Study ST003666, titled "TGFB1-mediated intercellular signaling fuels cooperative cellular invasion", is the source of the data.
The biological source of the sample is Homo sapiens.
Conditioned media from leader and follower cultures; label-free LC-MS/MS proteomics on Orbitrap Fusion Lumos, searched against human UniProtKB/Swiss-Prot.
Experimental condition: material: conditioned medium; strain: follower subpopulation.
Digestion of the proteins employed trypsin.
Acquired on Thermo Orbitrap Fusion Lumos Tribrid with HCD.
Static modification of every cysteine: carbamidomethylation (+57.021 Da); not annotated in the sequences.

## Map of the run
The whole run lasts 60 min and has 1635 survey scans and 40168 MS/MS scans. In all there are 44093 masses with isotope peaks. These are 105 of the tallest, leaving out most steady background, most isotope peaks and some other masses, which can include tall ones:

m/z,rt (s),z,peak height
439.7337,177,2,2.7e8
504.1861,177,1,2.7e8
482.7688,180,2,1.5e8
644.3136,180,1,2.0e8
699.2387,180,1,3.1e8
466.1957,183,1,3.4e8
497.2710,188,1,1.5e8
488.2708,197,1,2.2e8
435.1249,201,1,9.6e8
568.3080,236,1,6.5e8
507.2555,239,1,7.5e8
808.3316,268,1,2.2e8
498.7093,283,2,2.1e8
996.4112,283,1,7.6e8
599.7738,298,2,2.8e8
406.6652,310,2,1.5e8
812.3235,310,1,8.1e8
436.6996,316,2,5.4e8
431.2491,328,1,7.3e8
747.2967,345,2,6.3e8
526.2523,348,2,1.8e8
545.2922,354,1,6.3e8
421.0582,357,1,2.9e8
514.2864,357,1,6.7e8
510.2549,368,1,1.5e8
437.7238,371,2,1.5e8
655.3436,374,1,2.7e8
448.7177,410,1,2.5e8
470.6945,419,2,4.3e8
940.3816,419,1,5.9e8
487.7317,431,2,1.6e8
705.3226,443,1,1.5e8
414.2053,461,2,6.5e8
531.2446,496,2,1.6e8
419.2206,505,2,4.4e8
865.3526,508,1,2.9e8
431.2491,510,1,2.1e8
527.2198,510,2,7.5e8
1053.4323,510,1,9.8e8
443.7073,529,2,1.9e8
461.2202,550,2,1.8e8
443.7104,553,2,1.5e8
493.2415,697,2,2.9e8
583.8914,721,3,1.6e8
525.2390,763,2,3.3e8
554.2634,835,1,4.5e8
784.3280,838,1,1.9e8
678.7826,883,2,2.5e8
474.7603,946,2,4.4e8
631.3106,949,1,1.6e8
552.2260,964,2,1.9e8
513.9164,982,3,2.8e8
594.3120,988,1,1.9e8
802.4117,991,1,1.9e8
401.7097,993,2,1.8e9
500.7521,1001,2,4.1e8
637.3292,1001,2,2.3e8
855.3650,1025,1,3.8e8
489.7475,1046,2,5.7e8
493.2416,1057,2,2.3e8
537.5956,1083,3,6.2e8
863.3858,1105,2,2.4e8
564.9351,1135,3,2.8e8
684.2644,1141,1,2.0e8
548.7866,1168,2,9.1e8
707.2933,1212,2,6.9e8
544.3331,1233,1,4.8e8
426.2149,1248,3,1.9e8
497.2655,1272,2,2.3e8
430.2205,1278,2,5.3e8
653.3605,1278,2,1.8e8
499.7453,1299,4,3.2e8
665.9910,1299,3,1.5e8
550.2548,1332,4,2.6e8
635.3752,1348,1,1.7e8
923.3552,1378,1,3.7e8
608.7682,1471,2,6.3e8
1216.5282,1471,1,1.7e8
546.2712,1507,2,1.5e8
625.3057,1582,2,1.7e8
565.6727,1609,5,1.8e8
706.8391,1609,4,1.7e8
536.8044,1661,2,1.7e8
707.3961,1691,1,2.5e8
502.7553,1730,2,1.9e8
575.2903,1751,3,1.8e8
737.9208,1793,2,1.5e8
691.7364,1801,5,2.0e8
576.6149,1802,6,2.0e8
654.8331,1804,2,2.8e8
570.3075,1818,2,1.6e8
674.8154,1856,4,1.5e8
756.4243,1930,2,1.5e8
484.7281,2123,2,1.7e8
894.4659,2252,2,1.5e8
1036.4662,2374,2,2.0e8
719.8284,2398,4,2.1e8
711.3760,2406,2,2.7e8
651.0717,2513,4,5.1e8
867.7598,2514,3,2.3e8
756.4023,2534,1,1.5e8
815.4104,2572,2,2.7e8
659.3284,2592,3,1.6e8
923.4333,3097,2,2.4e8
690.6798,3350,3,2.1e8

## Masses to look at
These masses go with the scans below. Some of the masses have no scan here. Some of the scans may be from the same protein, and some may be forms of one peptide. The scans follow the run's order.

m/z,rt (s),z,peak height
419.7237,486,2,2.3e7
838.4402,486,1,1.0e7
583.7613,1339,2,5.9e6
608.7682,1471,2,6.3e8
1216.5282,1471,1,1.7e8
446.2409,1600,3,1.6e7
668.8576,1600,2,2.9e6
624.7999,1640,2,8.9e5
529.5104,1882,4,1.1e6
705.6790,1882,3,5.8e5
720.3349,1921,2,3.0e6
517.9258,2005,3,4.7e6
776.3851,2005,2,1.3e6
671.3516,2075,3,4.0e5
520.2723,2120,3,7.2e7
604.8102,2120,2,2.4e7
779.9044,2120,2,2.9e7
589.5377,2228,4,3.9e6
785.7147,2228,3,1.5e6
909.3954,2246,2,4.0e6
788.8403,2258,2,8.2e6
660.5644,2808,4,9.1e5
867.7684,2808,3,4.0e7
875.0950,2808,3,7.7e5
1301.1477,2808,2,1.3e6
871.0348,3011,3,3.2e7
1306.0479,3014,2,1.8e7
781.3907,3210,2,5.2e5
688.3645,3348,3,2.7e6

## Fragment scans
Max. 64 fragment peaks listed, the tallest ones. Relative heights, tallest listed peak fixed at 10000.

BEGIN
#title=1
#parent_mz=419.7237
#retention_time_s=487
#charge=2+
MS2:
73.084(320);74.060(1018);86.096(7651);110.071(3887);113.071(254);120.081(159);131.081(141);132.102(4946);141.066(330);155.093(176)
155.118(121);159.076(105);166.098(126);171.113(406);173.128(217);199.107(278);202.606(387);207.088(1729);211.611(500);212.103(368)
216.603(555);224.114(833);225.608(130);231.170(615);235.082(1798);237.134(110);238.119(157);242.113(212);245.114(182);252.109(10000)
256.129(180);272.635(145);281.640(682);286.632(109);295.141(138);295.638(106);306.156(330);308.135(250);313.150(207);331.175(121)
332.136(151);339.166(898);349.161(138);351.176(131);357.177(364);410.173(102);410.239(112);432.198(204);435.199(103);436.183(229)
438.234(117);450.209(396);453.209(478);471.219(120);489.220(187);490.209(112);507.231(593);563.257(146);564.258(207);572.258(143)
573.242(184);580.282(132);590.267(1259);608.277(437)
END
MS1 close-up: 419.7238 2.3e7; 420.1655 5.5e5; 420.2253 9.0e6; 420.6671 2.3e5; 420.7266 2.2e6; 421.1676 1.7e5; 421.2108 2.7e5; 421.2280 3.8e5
Peak labels:
imm. T	74.060
imm. L/I	86.096
imm. H	110.071
int. TG-CO	131.081
y1	132.102
int. TG-H2O	141.066
int. TG	159.076
int. PT-CO	171.113
int. PT	199.107
int. NP	212.103
b4-H2O 2+	216.603
a2	224.114
b4 2+	225.608
y2	231.170
b2-NH3	235.082
int. PTG-H2O	238.119
b5-H2O 2+	245.114
b2	252.109
int. PTG	256.129
int. NPT-H2O	295.141
b6-H2O 2+	295.638
int. NPT	313.150
b3-NH3	332.136
b3	349.161
int. PTGT	357.177
b4-H2O	432.198
b4	450.209
b5-H2O	489.220
b5-NH3	490.209
b5	507.231
a6	580.282
b6-H2O	590.267
b6	608.277
Likeliest peptide: HNPTGTVL
Match confidence: 98%
From: Plasminogen activator inhibitor 1 (SERPINE1, P05121)

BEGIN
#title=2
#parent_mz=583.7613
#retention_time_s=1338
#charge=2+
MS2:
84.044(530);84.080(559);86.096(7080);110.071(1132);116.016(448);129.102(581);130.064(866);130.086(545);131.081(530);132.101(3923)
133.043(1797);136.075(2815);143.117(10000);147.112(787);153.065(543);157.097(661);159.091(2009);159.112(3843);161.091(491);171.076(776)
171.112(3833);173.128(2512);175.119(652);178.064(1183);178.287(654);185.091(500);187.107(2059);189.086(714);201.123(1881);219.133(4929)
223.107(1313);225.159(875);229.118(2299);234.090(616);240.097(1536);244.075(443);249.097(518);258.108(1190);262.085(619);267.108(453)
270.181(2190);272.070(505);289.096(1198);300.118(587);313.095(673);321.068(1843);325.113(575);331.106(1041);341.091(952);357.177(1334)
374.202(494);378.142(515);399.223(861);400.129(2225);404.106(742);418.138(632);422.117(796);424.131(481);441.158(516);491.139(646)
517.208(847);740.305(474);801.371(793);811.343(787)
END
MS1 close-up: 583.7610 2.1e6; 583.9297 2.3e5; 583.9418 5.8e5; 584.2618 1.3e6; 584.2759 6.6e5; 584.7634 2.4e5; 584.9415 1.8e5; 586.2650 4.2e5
Peak labels:
imm. E-H2O	84.044
imm. L/I	86.096
y1	132.101
imm. C(cam)	133.043
a2	143.117
b2	171.112
y2-H2O	201.123
y2	219.133
b3	270.181
int. VEQ	357.177
b4	399.223
int. EQC-H2O	400.129
int. CCT-H2O	404.106
int. EQC	418.138
int. CCT	422.117
int. VEQC	517.208
Likeliest peptide: GIVEQCCTSI
Match confidence: 99%
From: Insulin (INS, P01308)

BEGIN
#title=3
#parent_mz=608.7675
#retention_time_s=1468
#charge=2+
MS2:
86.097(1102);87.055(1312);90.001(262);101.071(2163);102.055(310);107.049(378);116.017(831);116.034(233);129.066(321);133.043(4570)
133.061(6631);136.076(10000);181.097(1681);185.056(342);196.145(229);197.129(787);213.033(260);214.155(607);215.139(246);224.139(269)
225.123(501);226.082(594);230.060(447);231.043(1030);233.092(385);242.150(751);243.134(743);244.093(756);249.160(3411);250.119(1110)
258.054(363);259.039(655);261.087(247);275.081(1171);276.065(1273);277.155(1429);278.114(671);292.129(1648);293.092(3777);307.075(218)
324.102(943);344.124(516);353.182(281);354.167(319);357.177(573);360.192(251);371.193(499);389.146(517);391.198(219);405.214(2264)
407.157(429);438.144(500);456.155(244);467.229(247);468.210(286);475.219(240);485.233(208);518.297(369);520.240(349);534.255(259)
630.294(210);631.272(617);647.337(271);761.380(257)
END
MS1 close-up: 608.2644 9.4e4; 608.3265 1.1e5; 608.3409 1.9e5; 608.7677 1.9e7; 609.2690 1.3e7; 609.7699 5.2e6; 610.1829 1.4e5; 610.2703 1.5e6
Peak labels:
imm. L/I	86.097
imm. N	87.055
imm. Q	101.071
imm. E	102.055
y1-NH3	116.034
imm. C(cam)	133.043
y1	133.061
imm. Y	136.076
int. QL-CO	214.155
int. LE-CO	215.139
int. LE-H2O	225.123
int. EN-H2O	226.082
int. QL	242.150
int. LE	243.134
int. EN	244.093
a2	249.160
int. NY-CO	250.119
y2-H2O	275.081
y2-NH3	276.065
b2	277.155
int. NY	278.114
int. YQ	292.129
y2	293.092
int. YC	324.102
int. QLE-H2O	353.182
int. LEN	357.177
int. QLE	371.193
int. ENY-H2O	389.146
b3	405.214
int. ENY	407.157
y3-H2O	438.144
y3	456.155
int. QLEN	485.233
b4	518.297
int. LENY	520.240
int. YQLE	534.255
b5	647.337
b6	761.380
Likeliest peptide: LYQLENYCN
Match confidence: 99%
From: Insulin (INS, P01308)

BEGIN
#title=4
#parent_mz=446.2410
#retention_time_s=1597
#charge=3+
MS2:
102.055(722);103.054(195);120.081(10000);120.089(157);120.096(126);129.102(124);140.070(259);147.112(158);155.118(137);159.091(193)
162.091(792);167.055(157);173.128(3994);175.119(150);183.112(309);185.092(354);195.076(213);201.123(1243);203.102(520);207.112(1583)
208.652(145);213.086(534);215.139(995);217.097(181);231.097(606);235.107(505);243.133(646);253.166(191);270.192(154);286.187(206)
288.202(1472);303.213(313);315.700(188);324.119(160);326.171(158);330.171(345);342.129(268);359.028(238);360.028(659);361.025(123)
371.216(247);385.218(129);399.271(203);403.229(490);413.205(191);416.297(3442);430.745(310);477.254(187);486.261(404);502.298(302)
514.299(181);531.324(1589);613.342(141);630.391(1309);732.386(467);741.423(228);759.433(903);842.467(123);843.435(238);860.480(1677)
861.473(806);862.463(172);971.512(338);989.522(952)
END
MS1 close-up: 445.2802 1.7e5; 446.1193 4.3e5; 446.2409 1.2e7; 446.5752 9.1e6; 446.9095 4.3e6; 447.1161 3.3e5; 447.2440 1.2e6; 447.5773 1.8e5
Peak labels:
imm. E	102.055
imm. F	120.081
y1-H2O	129.102
y1	147.112
int. SL-CO	173.128
int. SL-H2O	183.112
int. SL	201.123
int. ET-CO	203.102
a2	207.112
y3 2+	208.652
int. ET-H2O	213.086
int. LE-CO	215.139
b2-H2O	217.097
int. ET	231.097
b2	235.107
int. LE	243.133
int. LR	270.192
y2-NH3	286.187
y2	303.213
y5 2+	315.700
y6-H2O 2+	371.216
int. DLR	385.218
y3-NH3	399.271
y3	416.297
y7 2+	430.745
y8-H2O 2+	486.261
y4-NH3	514.299
y4	531.324
y5	630.391
y6-H2O	741.423
y6	759.433
y7-H2O	842.467
y7	860.480
y8-H2O	971.512
y8	989.522
Likeliest peptide: FSLETEVDLRK
Match confidence: 99%
From: Plasminogen activator inhibitor 1 (SERPINE1, P05121)

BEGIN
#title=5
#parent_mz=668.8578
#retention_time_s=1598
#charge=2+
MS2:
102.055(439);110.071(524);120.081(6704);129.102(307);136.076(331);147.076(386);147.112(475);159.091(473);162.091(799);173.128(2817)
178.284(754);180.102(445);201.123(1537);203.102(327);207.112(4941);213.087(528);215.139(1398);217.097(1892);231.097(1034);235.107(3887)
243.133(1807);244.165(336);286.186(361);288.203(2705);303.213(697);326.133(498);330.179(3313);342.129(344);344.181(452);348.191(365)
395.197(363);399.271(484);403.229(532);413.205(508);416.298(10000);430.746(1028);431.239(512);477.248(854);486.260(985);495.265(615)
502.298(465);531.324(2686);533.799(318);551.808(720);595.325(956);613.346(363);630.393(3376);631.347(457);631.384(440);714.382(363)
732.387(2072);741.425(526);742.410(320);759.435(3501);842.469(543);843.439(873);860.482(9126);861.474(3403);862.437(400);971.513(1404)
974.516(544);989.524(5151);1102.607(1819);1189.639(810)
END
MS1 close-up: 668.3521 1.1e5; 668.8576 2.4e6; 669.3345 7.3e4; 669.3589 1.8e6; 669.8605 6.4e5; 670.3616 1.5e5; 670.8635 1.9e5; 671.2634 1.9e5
The same neutral mass as scan 4, at another charge and at about the same time. The peaks in common include scan 4's y2, y3, y4, y5, y6, y7, y7 2+ and y8.
Peak labels:
imm. E	102.055
imm. F	120.081
y1-H2O	129.102
y1	147.112
int. SL-CO	173.128
int. SL	201.123
int. ET-CO	203.102
a2	207.112
int. ET-H2O	213.087
int. LE-CO	215.139
b2-H2O	217.097
int. ET	231.097
b2	235.107
int. LE	243.133
y2-NH3	286.186
y2	303.213
b3-H2O	330.179
int. LET	344.181
b3	348.191
y3-NH3	399.271
y3	416.298
y7 2+	430.746
y8-H2O 2+	486.260
y8 2+	495.265
y4	531.324
y9 2+	551.808
y10 2+	595.325
y5	630.393
y6-H2O	741.425
y6-NH3	742.410
y6	759.435
y7-H2O	842.469
y7	860.482
y8-H2O	971.513
y8	989.524
y9	1102.607
y10	1189.639
Likeliest peptide: FSLETEVDLRK
Match confidence: 99%
From: Plasminogen activator inhibitor 1 (SERPINE1, P05121)

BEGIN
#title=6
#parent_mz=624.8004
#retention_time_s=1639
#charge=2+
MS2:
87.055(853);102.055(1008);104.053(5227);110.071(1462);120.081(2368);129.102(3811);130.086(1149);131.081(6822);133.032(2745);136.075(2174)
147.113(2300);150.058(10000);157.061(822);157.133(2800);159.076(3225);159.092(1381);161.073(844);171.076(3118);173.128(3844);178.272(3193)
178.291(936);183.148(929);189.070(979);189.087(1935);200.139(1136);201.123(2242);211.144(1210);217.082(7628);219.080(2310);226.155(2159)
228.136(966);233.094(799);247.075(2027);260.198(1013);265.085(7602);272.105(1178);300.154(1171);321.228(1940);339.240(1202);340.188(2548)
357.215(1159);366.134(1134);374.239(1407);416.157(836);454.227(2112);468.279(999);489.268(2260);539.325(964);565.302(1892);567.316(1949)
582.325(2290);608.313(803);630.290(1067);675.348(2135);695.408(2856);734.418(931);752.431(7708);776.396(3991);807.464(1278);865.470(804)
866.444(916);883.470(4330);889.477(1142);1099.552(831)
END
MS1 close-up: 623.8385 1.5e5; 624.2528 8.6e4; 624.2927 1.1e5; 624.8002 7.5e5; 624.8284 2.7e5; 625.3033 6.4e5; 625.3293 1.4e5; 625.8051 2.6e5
Peak labels:
imm. N	87.055
imm. E	102.055
imm. M	104.053
y1	150.058
b2	226.155
y2-H2O	247.075
y2	265.085
b3-H2O	321.228
b3	339.240
int. PLE	340.188
y3	366.134
int. PLEN	454.227
b4	468.279
b5-NH3	565.302
int. PLENL	567.316
b5	582.325
b6	695.408
b7-H2O	734.418
b7	752.431
b8-NH3	866.444
b8	883.470
b10	1099.552
Likeliest peptide: KPLENLGMTDM
Match confidence: 99%
From: Plasminogen activator inhibitor 1 (SERPINE1, P05121)

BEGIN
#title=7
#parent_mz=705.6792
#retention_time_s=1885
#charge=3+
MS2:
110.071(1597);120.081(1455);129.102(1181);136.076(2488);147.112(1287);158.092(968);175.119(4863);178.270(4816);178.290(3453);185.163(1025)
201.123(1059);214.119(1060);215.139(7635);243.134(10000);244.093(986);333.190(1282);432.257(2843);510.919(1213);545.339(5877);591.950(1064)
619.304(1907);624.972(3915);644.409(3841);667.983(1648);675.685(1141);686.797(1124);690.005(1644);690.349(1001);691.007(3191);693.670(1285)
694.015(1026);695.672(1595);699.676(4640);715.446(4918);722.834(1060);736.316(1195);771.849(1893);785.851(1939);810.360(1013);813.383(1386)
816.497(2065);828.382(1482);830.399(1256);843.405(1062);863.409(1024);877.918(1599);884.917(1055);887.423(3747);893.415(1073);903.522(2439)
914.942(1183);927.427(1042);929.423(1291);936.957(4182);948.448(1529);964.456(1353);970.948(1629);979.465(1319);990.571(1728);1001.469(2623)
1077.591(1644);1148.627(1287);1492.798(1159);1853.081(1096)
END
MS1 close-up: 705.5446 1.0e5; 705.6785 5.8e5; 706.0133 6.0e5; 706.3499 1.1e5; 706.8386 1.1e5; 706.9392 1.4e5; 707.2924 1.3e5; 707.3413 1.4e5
Peak labels:
y1-NH3	158.092
y1	175.119
int. TV	201.123
int. VN	214.119
a2	215.139
b2	243.134
y3	333.190
y4	432.257
y5	545.339
y18 3+	591.950
y19 3+	624.972
y6	644.409
y20 3+	667.983
precursor-H2O 3+	699.676
y7	715.446
y8	816.497
y17 2+	830.399
y18 2+	887.423
y9	903.522
y19 2+	936.957
y10	990.571
y20 2+	1001.469
y11	1077.591
y12	1148.627
y16	1492.798
Likeliest peptide: IEVNESGTVASSSTAVIVSAR with a calcium ion in place of two protons (+37.947 Da); the site is not settled
Match confidence: 90%
From: Plasminogen activator inhibitor 1 (SERPINE1, P05121)

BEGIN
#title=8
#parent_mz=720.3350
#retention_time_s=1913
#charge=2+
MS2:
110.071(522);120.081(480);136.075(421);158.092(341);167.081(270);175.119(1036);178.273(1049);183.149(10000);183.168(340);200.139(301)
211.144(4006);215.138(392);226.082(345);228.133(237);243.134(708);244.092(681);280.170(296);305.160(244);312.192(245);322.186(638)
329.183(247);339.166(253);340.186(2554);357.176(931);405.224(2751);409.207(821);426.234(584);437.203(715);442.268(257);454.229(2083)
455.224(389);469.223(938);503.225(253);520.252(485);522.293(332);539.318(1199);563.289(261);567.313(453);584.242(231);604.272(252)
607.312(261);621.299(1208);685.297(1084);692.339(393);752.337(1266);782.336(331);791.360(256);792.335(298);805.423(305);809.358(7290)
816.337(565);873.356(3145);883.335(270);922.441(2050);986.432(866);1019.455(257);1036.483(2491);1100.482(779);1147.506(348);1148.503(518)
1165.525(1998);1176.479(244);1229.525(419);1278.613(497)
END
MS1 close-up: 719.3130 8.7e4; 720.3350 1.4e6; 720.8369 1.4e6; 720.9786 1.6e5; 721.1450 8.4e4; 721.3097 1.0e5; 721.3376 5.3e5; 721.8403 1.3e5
Peak labels:
imm. F	120.081
y1-NH3	158.092
y1	175.119
a2	183.149
int. NL-CO	200.139
b2	211.144
int. LE-CO	215.138
int. EN-H2O	226.082
int. NL	228.133
int. LE	243.134
int. EN	244.092
y2-NH3	305.160
a3	312.192
y2	322.186
int. LEN-H2O	339.166
b3	340.186
int. LEN	357.176
y3-CH4SO	405.224
a4	426.234
b4-NH3	437.203
b4	454.229
y3	469.223
y4-CH4SO	520.252
a5	539.318
b5	567.313
y4	584.242
b6-NH3	607.312
y5-CH4SO	621.299
y5	685.297
y6-CH4SO	752.337
y7-CH4SO	809.358
y6	816.337
y7	873.356
y8-CH4SO	922.441
y9-CH4SO	1036.483
y9	1100.482
y10-CH4SO	1165.525
y10	1229.525
y11-CH4SO	1278.613
Likeliest peptide: PLENLGMTDM(+15.99)FR
Match confidence: 99%
From: Plasminogen activator inhibitor 1 (SERPINE1, P05121)

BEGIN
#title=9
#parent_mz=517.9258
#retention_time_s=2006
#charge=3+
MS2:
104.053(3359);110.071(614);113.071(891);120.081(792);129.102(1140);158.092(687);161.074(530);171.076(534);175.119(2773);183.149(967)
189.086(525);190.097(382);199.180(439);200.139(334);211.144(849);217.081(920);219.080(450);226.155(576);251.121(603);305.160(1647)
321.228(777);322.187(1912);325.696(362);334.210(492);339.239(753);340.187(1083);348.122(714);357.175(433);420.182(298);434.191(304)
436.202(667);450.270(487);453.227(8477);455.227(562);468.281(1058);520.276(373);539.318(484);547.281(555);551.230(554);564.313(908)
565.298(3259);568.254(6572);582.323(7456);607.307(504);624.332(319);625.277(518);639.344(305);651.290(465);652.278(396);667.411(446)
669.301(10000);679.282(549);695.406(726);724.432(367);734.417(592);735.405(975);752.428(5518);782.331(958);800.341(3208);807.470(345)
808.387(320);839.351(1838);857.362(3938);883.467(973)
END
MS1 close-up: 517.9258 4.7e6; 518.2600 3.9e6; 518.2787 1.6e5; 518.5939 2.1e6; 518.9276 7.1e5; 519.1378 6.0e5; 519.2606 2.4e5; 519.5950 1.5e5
Compared with scan 6, this peptide measures about 303.17 Da heavier. Recurring here: that scan's b2, b3, b4, b5, b6, b7 and b8. Shifted by that mass: that scan's y1 to 453.227 (y3 here), y2 to 568.254 (y4 here), y3 to 669.301 (y5 here).
Peak labels:
imm. M	104.053
imm. F	120.081
y1-NH3	158.092
y1	175.119
int. PL-CO	183.149
int. TD-CO	189.086
int. PL	211.144
int. TD	217.081
b2	226.155
y2-NH3	305.160
b3-H2O	321.228
y2	322.187
b3	339.239
int. PLE	340.187
int. MTD	348.122
int. LEN	357.175
y7-H2O 2+	420.182
y3-NH3	436.202
b4-H2O	450.270
y3	453.227
b4	468.281
y4-NH3	551.230
b5-H2O	564.313
b5-NH3	565.298
y4	568.254
b5	582.323
int. PLENLG	624.332
y5-H2O	651.290
y5-NH3	652.278
a6	667.411
y5	669.301
b6	695.406
a7	724.432
b7-H2O	734.417
b7-NH3	735.405
b7	752.428
y6-H2O	782.331
y6	800.341
y7-H2O	839.351
y7	857.362
b8	883.467
Likeliest peptide: KPLENLGMTDMFR
Match confidence: 99%
From: Plasminogen activator inhibitor 1 (SERPINE1, P05121)

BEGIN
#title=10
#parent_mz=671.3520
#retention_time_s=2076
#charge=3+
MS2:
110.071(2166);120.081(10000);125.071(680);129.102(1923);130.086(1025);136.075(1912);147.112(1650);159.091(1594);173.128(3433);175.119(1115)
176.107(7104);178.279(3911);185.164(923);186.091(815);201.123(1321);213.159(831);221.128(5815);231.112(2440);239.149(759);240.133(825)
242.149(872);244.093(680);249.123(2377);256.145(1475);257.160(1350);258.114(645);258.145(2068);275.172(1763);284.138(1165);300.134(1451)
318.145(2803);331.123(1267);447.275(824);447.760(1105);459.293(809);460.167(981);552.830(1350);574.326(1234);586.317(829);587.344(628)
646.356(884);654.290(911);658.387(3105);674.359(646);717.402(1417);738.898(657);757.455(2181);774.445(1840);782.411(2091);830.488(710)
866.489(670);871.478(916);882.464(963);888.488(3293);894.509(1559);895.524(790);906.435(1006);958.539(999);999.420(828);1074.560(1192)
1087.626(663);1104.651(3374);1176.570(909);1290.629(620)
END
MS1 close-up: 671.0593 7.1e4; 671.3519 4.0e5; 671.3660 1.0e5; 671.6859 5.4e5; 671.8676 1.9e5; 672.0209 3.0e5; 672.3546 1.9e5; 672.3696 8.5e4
Peak labels:
imm. H	110.071
imm. F	120.081
y1-H2O	129.102
y1-NH3	130.086
y1	147.112
int. SL-CO	173.128
int. SL	201.123
a2	221.128
b2-H2O	231.112
int. LQ	242.149
int. DQ	244.093
b2	249.123
y2-H2O	257.160
y2-NH3	258.145
y2	275.172
b3-H2O	318.145
int. SDQ	331.123
y8 2+	447.760
y4	459.293
int. SDQE	460.167
y10 2+	552.830
y5	587.344
y6	658.387
y13 2+	738.898
y7	757.455
y14 2+	782.411
y16 2+	882.464
y8	894.509
y10-NH3	1087.626
y10	1104.651
Likeliest peptide: FTSLSDQEPLHVAQALQK
Match confidence: 99%
From: Plasminogen activator inhibitor 1 (SERPINE1, P05121)

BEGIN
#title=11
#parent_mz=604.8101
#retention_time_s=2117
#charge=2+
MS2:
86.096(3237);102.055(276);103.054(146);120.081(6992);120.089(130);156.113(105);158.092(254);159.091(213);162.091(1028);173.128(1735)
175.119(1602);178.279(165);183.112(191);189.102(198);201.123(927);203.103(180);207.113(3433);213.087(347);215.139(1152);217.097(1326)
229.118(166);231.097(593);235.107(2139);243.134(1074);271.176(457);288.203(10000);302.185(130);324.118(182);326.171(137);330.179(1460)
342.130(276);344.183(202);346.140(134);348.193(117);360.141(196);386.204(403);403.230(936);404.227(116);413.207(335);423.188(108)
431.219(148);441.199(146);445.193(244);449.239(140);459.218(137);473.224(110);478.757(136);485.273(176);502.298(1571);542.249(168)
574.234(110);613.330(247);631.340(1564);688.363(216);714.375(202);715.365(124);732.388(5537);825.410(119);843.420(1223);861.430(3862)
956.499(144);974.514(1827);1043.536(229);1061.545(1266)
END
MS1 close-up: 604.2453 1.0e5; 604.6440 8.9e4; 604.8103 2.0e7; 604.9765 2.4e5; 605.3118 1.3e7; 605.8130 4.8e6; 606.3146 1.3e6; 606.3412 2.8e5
Relative to scan 5, the neutral mass is about 128.10 Da lighter. Shared peaks include that scan's b2 and b3. Moved by the same mass: scan 5's y2 to 175.119 (y1 here), y3 to 288.203 (y2 here), y4 to 403.230 (y3 here), y5 to 502.298 (y4 here), y6 to 631.340 (y5 here).
Peak labels:
imm. L/I	86.096
imm. E	102.055
imm. F	120.081
y1-NH3	158.092
int. SL-CO	173.128
y1	175.119
int. SL-H2O	183.112
int. SL	201.123
int. ET-CO	203.103
a2	207.113
int. ET-H2O	213.087
int. LE-CO	215.139
b2-H2O	217.097
int. EV	229.118
int. ET	231.097
b2	235.107
int. LE	243.134
y2-NH3	271.176
y2	288.203
int. LET-H2O	326.171
b3-H2O	330.179
int. ETE-H2O	342.130
int. LET	344.183
b3	348.193
int. ETE	360.141
y3-NH3	386.204
y3	403.230
y7 2+	431.219
int. TEVD	445.193
b4-H2O	459.218
int. LETE	473.224
y8-H2O 2+	478.757
y4-NH3	485.273
y4	502.298
y5-H2O	613.330
y5	631.340
y6-H2O	714.375
y6-NH3	715.365
y6	732.388
y7-H2O	843.420
y7	861.430
y8-H2O	956.499
y8	974.514
y9-H2O	1043.536
y9	1061.545
Likeliest peptide: FSLETEVDLR
Match confidence: 99%
From: Plasminogen activator inhibitor 1 (SERPINE1, P05121)

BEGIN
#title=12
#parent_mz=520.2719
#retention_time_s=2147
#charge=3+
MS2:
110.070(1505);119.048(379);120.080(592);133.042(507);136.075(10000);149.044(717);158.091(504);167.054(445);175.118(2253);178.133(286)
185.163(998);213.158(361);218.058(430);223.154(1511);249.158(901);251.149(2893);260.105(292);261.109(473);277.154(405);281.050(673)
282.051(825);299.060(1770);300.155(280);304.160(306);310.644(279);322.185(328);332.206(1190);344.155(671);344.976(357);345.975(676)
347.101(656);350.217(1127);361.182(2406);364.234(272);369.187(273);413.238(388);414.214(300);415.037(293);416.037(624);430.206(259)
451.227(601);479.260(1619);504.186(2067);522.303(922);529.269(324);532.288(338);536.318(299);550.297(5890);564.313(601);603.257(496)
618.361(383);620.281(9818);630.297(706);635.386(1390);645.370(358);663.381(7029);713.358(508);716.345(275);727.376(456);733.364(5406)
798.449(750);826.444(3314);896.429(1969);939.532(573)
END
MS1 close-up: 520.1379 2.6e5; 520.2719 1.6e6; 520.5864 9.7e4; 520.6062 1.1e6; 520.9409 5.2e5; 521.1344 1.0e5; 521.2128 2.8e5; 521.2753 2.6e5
Peak labels:
imm. H	110.070
imm. C(cam)	133.042
imm. Y	136.075
y1-NH3	158.091
y1	175.118
int. LV-CO	185.163
int. LV	213.158
int. CG	218.058
a2	223.154
int. LY-CO	249.158
b2	251.149
int. VC	260.105
y4 2+	261.109
int. LY	277.154
int. VEA	300.155
y2	304.160
y5 2+	310.644
b3-H2O	332.206
y3-NH3	344.155
int. CGE	347.101
b3	350.217
y3	361.182
int. LVEA	413.238
b4	479.260
y4-NH3	504.186
a5	522.303
b5-H2O	532.288
b5	550.297
y5-NH3	603.257
y5	620.281
a6	635.386
b6-H2O	645.370
b6	663.381
y6-NH3	716.345
y6	733.364
a7	798.449
b7	826.444
y7	896.429
b8	939.532
Likeliest peptide: HLVEALYLVCGER
Match confidence: 99%
From: Insulin (INS, P01308) (or a close relative)

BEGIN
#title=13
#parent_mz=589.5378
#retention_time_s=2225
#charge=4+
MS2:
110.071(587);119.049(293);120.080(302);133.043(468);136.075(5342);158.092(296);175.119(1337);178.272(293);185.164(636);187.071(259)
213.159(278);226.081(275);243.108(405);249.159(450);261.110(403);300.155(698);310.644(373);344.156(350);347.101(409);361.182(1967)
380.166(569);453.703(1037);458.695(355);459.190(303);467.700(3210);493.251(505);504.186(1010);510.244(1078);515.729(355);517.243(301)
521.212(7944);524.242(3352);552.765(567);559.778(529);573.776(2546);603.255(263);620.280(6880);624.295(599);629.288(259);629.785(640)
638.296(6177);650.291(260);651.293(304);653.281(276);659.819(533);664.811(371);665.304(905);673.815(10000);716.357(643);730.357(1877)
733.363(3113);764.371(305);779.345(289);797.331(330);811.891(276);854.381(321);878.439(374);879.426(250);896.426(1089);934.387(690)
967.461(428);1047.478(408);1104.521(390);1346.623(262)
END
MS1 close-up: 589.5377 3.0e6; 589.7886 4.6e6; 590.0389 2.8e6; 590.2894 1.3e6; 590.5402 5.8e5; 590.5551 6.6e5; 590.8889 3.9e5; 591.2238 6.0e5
Against scan 12, the neutral mass is about 796.33 Da heavier. Shared peaks include that scan's y1, y3, y4 2+, y5, y5 2+, y6 and y7. Shifted by that mass: scan 12's b2 to 1047.478 (b9 here), b5 to 1346.623 (b12 here).
Peak labels:
imm. H	110.071
imm. C(cam)	133.043
imm. Y	136.075
y1-NH3	158.092
y1	175.119
int. LV-CO	185.164
int. GE	187.071
int. LV	213.159
b2-NH3	226.081
b2	243.108
y4 2+	261.110
int. VEA	300.155
y5 2+	310.644
y3-NH3	344.156
int. CGE	347.101
y3	361.182
b3	380.166
b8-H2O 2+	458.695
b8-NH3 2+	459.190
b8 2+	467.700
b4	493.251
y4-NH3	504.186
b9-NH3 2+	515.729
y4	521.212
b9 2+	524.242
b10 2+	573.776
y5-NH3	603.255
y5	620.280
b11-H2O 2+	629.288
b11-NH3 2+	629.785
b11 2+	638.296
b5	653.281
b12-H2O 2+	664.811
b12-NH3 2+	665.304
b12 2+	673.815
b13 2+	730.357
y6	733.363
b7	797.331
b14 2+	811.891
y7	896.426
b8	934.387
b9	1047.478
b12	1346.623
Likeliest peptide: NQHLCGSHLVEALYLVCGER
Match confidence: 99%
From: Insulin (INS, P01308) (or a close relative)

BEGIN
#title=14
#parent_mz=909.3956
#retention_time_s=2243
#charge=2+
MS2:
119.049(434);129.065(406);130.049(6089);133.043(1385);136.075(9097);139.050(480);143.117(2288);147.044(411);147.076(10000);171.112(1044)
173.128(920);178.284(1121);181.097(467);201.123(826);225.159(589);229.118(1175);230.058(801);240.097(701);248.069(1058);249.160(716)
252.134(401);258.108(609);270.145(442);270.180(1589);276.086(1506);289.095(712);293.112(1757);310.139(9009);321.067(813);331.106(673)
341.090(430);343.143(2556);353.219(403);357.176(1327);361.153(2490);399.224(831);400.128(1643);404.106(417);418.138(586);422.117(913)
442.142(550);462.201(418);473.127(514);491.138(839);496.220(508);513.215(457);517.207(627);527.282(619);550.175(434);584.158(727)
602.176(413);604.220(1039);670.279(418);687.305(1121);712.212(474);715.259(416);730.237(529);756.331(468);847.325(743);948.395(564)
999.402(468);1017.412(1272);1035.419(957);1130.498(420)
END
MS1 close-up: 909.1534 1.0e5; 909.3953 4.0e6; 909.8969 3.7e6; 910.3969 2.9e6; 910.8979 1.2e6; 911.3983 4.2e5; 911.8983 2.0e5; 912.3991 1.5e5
Relative to scan 2, the neutral mass is about 651.27 Da heavier. Recurring here: that scan's b2, b3 and b4.
Peak labels:
y1-H2O	129.065
y1-NH3	130.049
imm. C(cam)	133.043
imm. Y	136.075
a2	143.117
y1	147.076
b2	171.112
int. SI-CO	173.128
int. SI	201.123
int. VE	229.118
int. CS-H2O	230.058
int. EQ-H2O	240.097
int. CS	248.069
int. EQ	258.108
b3	270.180
int. QC	289.095
y2-NH3	293.112
y2	310.139
int. CC	321.067
int. SIC-H2O	343.143
int. VEQ	357.176
int. SIC	361.153
b4	399.224
int. EQC-H2O	400.128
int. CCT-H2O	404.106
int. EQC	418.138
int. CCT	422.117
int. CTSI	462.201
int. VEQC	517.207
b5	527.282
int. QCCT	550.175
y5	670.279
b6	687.305
b8	948.395
b9-H2O	1017.412
b9	1035.419
b10-H2O	1130.498
Likeliest peptide: GIVEQCCTSICSLYQ
Match confidence: 99%
From: Insulin (INS, P01308)

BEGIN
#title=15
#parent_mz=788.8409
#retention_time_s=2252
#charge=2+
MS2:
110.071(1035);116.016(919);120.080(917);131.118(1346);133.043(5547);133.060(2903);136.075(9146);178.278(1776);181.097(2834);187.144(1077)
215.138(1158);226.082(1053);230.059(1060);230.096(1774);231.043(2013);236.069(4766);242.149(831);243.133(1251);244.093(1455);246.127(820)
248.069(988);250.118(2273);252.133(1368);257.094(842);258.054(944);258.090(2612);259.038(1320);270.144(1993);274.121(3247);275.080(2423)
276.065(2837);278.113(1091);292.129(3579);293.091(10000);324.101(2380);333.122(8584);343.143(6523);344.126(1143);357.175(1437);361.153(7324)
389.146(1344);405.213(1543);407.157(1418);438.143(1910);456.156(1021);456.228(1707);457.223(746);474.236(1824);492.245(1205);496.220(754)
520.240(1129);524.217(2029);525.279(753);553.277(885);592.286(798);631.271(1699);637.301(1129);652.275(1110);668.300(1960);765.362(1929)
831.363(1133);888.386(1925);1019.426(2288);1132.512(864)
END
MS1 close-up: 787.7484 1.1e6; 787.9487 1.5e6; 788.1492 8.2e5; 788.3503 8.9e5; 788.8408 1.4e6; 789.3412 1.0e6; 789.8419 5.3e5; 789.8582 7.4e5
Relative to scan 3, this peptide measures about 360.15 Da heavier. Recurring here: scan 3's y1, y2 and y3. Moved by the same mass: that scan's b2 to 637.301 (b5 here), b3 to 765.362 (b6 here).
Peak labels:
imm. C(cam)	133.043
y1	133.060
imm. Y	136.075
a2	246.127
b2	274.121
y2-H2O	275.080
y2-NH3	276.065
y2	293.091
b3-H2O	343.143
int. LEN	357.175
b3	361.153
int. ENY-H2O	389.146
int. LYQ	405.213
int. ENY	407.157
y3-H2O	438.143
y3	456.156
b4-H2O	456.228
b4	474.236
int. SLYQ	492.245
int. LENY	520.240
int. CSLY	524.217
b5	637.301
b6	765.362
Likeliest peptide: ICSLYQLENYCN
Match confidence: 99%
From: Insulin (INS, P01308)

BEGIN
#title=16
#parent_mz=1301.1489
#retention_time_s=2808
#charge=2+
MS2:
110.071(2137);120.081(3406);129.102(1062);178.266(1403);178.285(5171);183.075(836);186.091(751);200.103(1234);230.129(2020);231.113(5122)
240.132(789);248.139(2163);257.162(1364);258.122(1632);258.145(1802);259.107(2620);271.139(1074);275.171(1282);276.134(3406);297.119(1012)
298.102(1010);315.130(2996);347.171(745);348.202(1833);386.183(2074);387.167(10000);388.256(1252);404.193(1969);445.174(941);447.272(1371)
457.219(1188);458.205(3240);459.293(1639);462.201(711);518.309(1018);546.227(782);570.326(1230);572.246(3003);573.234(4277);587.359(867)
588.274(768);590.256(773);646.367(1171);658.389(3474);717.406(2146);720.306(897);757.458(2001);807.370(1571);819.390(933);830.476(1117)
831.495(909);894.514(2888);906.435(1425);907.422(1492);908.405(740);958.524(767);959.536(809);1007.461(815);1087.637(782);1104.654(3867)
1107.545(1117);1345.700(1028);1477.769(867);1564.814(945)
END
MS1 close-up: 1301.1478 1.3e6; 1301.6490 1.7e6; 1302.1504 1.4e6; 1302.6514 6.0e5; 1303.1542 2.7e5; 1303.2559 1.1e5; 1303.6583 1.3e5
Relative to scan 10, this peptide measures about 589.25 Da heavier. The peaks in common include scan 10's y2, y4, y6, y7, y8 and y10.
Peak labels:
imm. H	110.071
imm. F	120.081
y1-H2O	129.102
int. QA	200.103
a2	248.139
y2-H2O	257.162
b2-H2O	258.122
y2-NH3	258.145
b2-NH3	259.107
int. AQA	271.139
y2	275.171
b2	276.134
int. QAD	315.130
int. FQA	347.171
int. PLH	348.202
b3-H2O	386.183
b3-NH3	387.167
y3	388.256
b3	404.193
int. PLHV	447.272
b4-H2O	457.219
b4-NH3	458.205
y4	459.293
int. FQAD	462.201
int. PLHVA	518.309
y5-NH3	570.326
b5-H2O	572.246
b5-NH3	573.234
b5	590.256
int. PLHVAQ	646.367
y6	658.389
b6-NH3	720.306
y7	757.458
y8	894.514
y10	1104.654
Likeliest peptide: QFQADFTSLSDQEPLHVAQALQK
Match confidence: 99%
From: Plasminogen activator inhibitor 1 (SERPINE1, P05121)

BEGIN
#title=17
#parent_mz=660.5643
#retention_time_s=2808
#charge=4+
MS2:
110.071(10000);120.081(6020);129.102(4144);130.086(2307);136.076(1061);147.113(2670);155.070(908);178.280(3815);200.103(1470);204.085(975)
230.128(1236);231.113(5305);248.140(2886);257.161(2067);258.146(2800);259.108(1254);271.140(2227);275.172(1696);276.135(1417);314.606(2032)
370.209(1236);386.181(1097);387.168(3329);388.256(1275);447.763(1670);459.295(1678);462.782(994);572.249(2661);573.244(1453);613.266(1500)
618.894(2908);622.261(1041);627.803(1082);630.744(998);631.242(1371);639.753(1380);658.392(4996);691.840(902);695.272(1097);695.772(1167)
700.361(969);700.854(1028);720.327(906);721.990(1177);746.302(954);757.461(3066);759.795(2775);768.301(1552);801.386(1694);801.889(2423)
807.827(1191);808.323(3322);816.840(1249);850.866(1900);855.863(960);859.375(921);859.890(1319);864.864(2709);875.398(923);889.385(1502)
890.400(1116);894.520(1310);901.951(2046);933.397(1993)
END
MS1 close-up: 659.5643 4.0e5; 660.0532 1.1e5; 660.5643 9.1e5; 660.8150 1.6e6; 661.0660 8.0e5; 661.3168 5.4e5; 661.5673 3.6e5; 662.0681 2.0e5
Peak labels:
imm. H	110.071
imm. F	120.081
y1-H2O	129.102
y1-NH3	130.086
y1	147.113
int. QA	200.103
a2	248.140
y2-H2O	257.161
y2-NH3	258.146
b2-NH3	259.108
int. AQA	271.140
y2	275.172
b2	276.135
int. VAQA	370.209
b3-H2O	386.181
b3-NH3	387.168
y3	388.256
y8 2+	447.763
y4	459.295
b5-H2O	572.249
y6	658.392
y12-NH3 2+	691.840
y12 2+	700.361
y7	757.461
y14 2+	801.386
y14 2+ 13C	801.889
y8	894.520
b16-NH3 2+	933.397
Likeliest peptide: QFQADFTSLSDQEPLHVAQALQK + a calcium ion in place of two protons (+37.947 Da) (site open)
Match confidence: 40%
Lower-ranked matches: something else, 60%
From: Plasminogen activator inhibitor 1 (SERPINE1, P05121), if the peptide is right

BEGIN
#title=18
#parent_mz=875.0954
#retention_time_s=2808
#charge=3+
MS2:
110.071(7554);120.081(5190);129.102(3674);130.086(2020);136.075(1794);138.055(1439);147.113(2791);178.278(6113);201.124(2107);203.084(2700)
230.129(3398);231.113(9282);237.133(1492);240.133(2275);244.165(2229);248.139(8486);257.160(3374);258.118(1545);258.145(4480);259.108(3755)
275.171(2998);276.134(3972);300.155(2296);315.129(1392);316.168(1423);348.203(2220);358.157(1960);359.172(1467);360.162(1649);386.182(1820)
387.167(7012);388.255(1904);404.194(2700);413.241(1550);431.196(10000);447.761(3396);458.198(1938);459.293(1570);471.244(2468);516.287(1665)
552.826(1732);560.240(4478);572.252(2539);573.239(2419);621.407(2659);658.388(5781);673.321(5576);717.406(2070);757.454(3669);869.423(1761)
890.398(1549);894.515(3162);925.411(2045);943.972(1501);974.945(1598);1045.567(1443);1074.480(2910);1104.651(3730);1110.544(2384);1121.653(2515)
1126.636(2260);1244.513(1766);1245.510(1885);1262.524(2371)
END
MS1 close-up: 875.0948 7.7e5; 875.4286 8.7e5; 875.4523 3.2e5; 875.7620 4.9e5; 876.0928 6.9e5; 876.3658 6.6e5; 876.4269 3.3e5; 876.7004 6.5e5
Compared with scan 16, the neutral mass is about 21.98 Da heavier. The peaks in common include that scan's b3, y2, y3, y4, y6, y7, y8 and y10.
Peak labels:
imm. H	110.071
imm. F	120.081
y1-H2O	129.102
y1-NH3	130.086
y1	147.113
int. SL	201.124
int. HV	237.133
a2	248.139
y2-H2O	257.160
y2-NH3	258.145
b2-NH3	259.108
y2	275.171
b2	276.134
int. QAD	315.129
int. PLH	348.203
b3-H2O	386.182
b3-NH3	387.167
y3	388.255
b3	404.194
y8 2+	447.761
b4-NH3	458.198
y4	459.293
y10 2+	552.826
y6	658.388
y7	757.454
precursor-NH3 3+	869.423
y8	894.515
b8	925.411
b17-NH3 2+	974.945
b19-NH3 2+	1074.480
y10	1104.651
y20 2+	1110.544
b11-H2O	1244.513
b11-NH3	1245.510
b11	1262.524
Likeliest peptide: QFQADFTSLSDQEPLHVAQALQK + a sodium ion in place of a proton (+21.982 Da) (site open)
Match confidence: 90%
From: Plasminogen activator inhibitor 1 (SERPINE1, P05121)

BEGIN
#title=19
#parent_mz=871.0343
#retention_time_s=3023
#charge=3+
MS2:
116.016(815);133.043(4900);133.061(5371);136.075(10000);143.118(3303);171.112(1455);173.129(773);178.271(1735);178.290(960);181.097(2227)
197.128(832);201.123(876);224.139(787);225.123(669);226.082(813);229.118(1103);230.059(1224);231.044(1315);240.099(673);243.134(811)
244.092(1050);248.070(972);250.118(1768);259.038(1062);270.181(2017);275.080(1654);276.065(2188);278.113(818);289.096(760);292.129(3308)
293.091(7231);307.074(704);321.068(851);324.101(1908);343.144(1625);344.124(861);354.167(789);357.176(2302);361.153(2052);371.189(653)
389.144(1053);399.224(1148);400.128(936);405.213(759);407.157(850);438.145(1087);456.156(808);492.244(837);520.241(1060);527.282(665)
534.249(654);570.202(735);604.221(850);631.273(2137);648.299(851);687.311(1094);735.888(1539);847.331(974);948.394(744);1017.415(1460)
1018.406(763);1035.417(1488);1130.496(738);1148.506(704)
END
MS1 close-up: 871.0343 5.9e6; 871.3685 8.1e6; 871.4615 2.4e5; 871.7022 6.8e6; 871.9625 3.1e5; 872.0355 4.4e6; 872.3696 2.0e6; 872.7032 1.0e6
Against scan 14, this peptide measures about 793.30 Da heavier. Recurring here: that scan's b2, b3, b4, b5, b6, b8 and b9.
Peak labels:
imm. C(cam)	133.043
y1	133.061
imm. Y	136.075
a2	143.118
b2	171.112
int. SI-CO	173.129
int. SI	201.123
int. LE-H2O	225.123
int. EN-H2O	226.082
int. VE	229.118
int. CS-H2O	230.059
int. LE	243.134
int. EN	244.092
int. CS	248.070
int. NY-CO	250.118
b3	270.181
y2-H2O	275.080
y2-NH3	276.065
int. NY	278.113
int. QC	289.096
int. YQ	292.129
y2	293.091
int. CC	321.068
int. YC	324.101
int. SIC-H2O	343.144
int. VEQ	357.176
int. SIC	361.153
int. QLE	371.189
int. ENY-H2O	389.144
b4	399.224
int. LYQ	405.213
int. ENY	407.157
y3-H2O	438.145
y3	456.156
int. SLYQ	492.244
int. LENY	520.241
b5	527.282
y4	570.202
b6	687.311
b7	847.331
b8	948.394
b9-H2O	1017.415
b9-NH3	1018.406
b9	1035.417
b10-H2O	1130.496
b10	1148.506
Likeliest peptide: GIVEQCCTSICSLYQLENYCN
Match confidence: 99%
From: Insulin (INS, P01308)

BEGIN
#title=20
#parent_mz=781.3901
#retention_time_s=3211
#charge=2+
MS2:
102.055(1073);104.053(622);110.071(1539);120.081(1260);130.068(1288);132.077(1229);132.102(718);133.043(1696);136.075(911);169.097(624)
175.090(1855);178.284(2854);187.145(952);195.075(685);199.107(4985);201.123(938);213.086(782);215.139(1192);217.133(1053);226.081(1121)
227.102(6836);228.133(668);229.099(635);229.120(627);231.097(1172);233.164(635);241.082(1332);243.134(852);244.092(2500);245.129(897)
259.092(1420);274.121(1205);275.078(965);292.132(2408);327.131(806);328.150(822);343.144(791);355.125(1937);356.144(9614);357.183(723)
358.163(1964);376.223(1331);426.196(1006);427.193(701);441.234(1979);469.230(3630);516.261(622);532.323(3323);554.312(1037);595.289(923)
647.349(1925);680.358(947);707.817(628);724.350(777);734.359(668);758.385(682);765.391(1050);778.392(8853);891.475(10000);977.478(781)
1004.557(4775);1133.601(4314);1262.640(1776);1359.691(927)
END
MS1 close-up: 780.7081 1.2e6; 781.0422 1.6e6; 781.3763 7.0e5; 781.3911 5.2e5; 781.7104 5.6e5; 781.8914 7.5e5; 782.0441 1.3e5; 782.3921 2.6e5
Peak labels:
imm. E	102.055
imm. M	104.053
imm. F	120.081
y1	132.102
a2	175.090
int. PEE	356.144
y3	376.223
int. PEEI	469.230
int. IMDR	516.261
y4	532.323
y5	647.349
y11 2+	680.358
y6	778.392
y7	891.475
y8	1004.557
y9	1133.601
y10	1262.640
y11	1359.691
Likeliest peptide: MAPEEIIMDRPFL
Match confidence: 99%
From: Plasminogen activator inhibitor 1 (SERPINE1, P05121)

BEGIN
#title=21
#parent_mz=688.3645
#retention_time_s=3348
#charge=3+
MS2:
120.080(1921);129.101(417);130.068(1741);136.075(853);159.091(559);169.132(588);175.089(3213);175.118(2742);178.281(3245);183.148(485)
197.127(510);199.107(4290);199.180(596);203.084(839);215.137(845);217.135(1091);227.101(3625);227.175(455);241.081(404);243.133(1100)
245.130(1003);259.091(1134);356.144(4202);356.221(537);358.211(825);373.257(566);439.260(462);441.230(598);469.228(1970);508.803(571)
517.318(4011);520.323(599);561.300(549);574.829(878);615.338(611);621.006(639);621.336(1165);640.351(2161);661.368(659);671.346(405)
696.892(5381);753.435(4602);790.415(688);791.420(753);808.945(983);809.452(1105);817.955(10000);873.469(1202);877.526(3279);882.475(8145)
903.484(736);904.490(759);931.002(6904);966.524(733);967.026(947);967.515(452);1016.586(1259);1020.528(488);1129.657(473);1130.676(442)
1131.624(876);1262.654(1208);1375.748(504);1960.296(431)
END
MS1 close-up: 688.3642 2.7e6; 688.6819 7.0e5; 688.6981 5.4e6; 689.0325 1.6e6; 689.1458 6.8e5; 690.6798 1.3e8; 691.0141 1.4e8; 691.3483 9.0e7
Peak labels:
imm. F	120.080
a2	175.089
y1	175.118
int. PE-CO	199.107
int. II-CO	199.180
b2	203.084
int. EI-CO	215.137
int. IM-CO	217.135
int. PE	227.101
int. II	227.175
int. EE-H2O	241.081
int. EI	243.133
int. IM	245.130
int. EE	259.091
int. PEE	356.144
int. PFL	358.211
y3	373.257
int. PEEI	469.228
y8-NH3 2+	508.803
y8 2+	517.318
y4	520.323
y9 2+	574.829
y15 3+	621.006
y15 3+ 13C	621.336
y10 2+	640.351
y11 2+	696.892
y12 2+	753.435
y13-H2O 2+	808.945
y13-H2O 2+ 13C	809.452
y13 2+	817.955
y14-H2O 2+	873.469
y7	877.526
y14 2+	882.475
y15 2+	931.002
y16 2+	966.524
y16 2+ 13C	967.026
y9-NH3	1131.624
y10-NH3	1262.654
y11-NH3	1375.748
Likeliest peptide: MAPEEIIMDRPFLFVVR
Match confidence: 99%
From: Plasminogen activator inhibitor 1 (SERPINE1, P05121)

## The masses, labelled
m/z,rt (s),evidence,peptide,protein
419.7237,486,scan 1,HNPTGTVL,SERPINE1
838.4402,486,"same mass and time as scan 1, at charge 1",HNPTGTVL,SERPINE1
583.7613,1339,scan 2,GIVEQCCTSI,INS
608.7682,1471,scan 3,LYQLENYCN,INS
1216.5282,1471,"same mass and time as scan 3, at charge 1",LYQLENYCN,INS
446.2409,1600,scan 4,FSLETEVDLRK,SERPINE1
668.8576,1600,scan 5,FSLETEVDLRK,SERPINE1
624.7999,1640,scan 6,KPLENLGMTDM,SERPINE1
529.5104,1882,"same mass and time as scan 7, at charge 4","IEVNESGTVASSSTAVIVSAR plus a calcium ion in place of two protons (+37.947 Da), site not determined",SERPINE1
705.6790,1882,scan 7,"IEVNESGTVASSSTAVIVSAR plus a calcium ion in place of two protons (+37.947 Da), site not determined",SERPINE1
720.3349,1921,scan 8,PLENLGMTDM(+15.99)FR,SERPINE1
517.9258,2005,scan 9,KPLENLGMTDMFR,SERPINE1
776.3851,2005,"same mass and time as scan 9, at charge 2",KPLENLGMTDMFR,SERPINE1
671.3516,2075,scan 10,FTSLSDQEPLHVAQALQK,SERPINE1
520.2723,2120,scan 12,HLVEALYLVCGER,INS (or a close relative)
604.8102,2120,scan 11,FSLETEVDLR,SERPINE1
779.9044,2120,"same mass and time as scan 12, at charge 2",HLVEALYLVCGER,INS (or a close relative)
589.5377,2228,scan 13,NQHLCGSHLVEALYLVCGER,INS (or a close relative)
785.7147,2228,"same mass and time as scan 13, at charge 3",NQHLCGSHLVEALYLVCGER,INS (or a close relative)
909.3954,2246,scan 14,GIVEQCCTSICSLYQ,INS
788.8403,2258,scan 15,ICSLYQLENYCN,INS
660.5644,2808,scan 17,QFQADFTSLSDQEPLHVAQALQK with a calcium ion in place of two protons (+37.947 Da); the site is not settled (only a guess),"SERPINE1, if the peptide is right"
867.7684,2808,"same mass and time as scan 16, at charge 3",QFQADFTSLSDQEPLHVAQALQK,SERPINE1
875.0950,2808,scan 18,QFQADFTSLSDQEPLHVAQALQK + a sodium ion in place of a proton (+21.982 Da) (site open),SERPINE1
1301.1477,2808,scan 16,QFQADFTSLSDQEPLHVAQALQK,SERPINE1
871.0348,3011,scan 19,GIVEQCCTSICSLYQLENYCN,INS
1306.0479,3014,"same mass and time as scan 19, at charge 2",GIVEQCCTSICSLYQLENYCN,INS
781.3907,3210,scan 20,MAPEEIIMDRPFL,SERPINE1
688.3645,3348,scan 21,MAPEEIIMDRPFLFVVR,SERPINE1

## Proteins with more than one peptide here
- Scans 1, 4, 5, 6, 7, 8, 9, 10, 11, 16, 18, 20 and 21: 11 peptides of Plasminogen activator inhibitor 1 (SERPINE1, P05121). These scans cover residues 301-346 and 349-394 of its 402 residues. Scan 17 may belong here too.
- Scans 2, 3, 12, 13, 14, 15 and 19: 7 peptides of Insulin (INS, P01308). These scans cover residues 27-46 and 90-110 of its 110 residues. 2 of the peptides could also come from a close relative.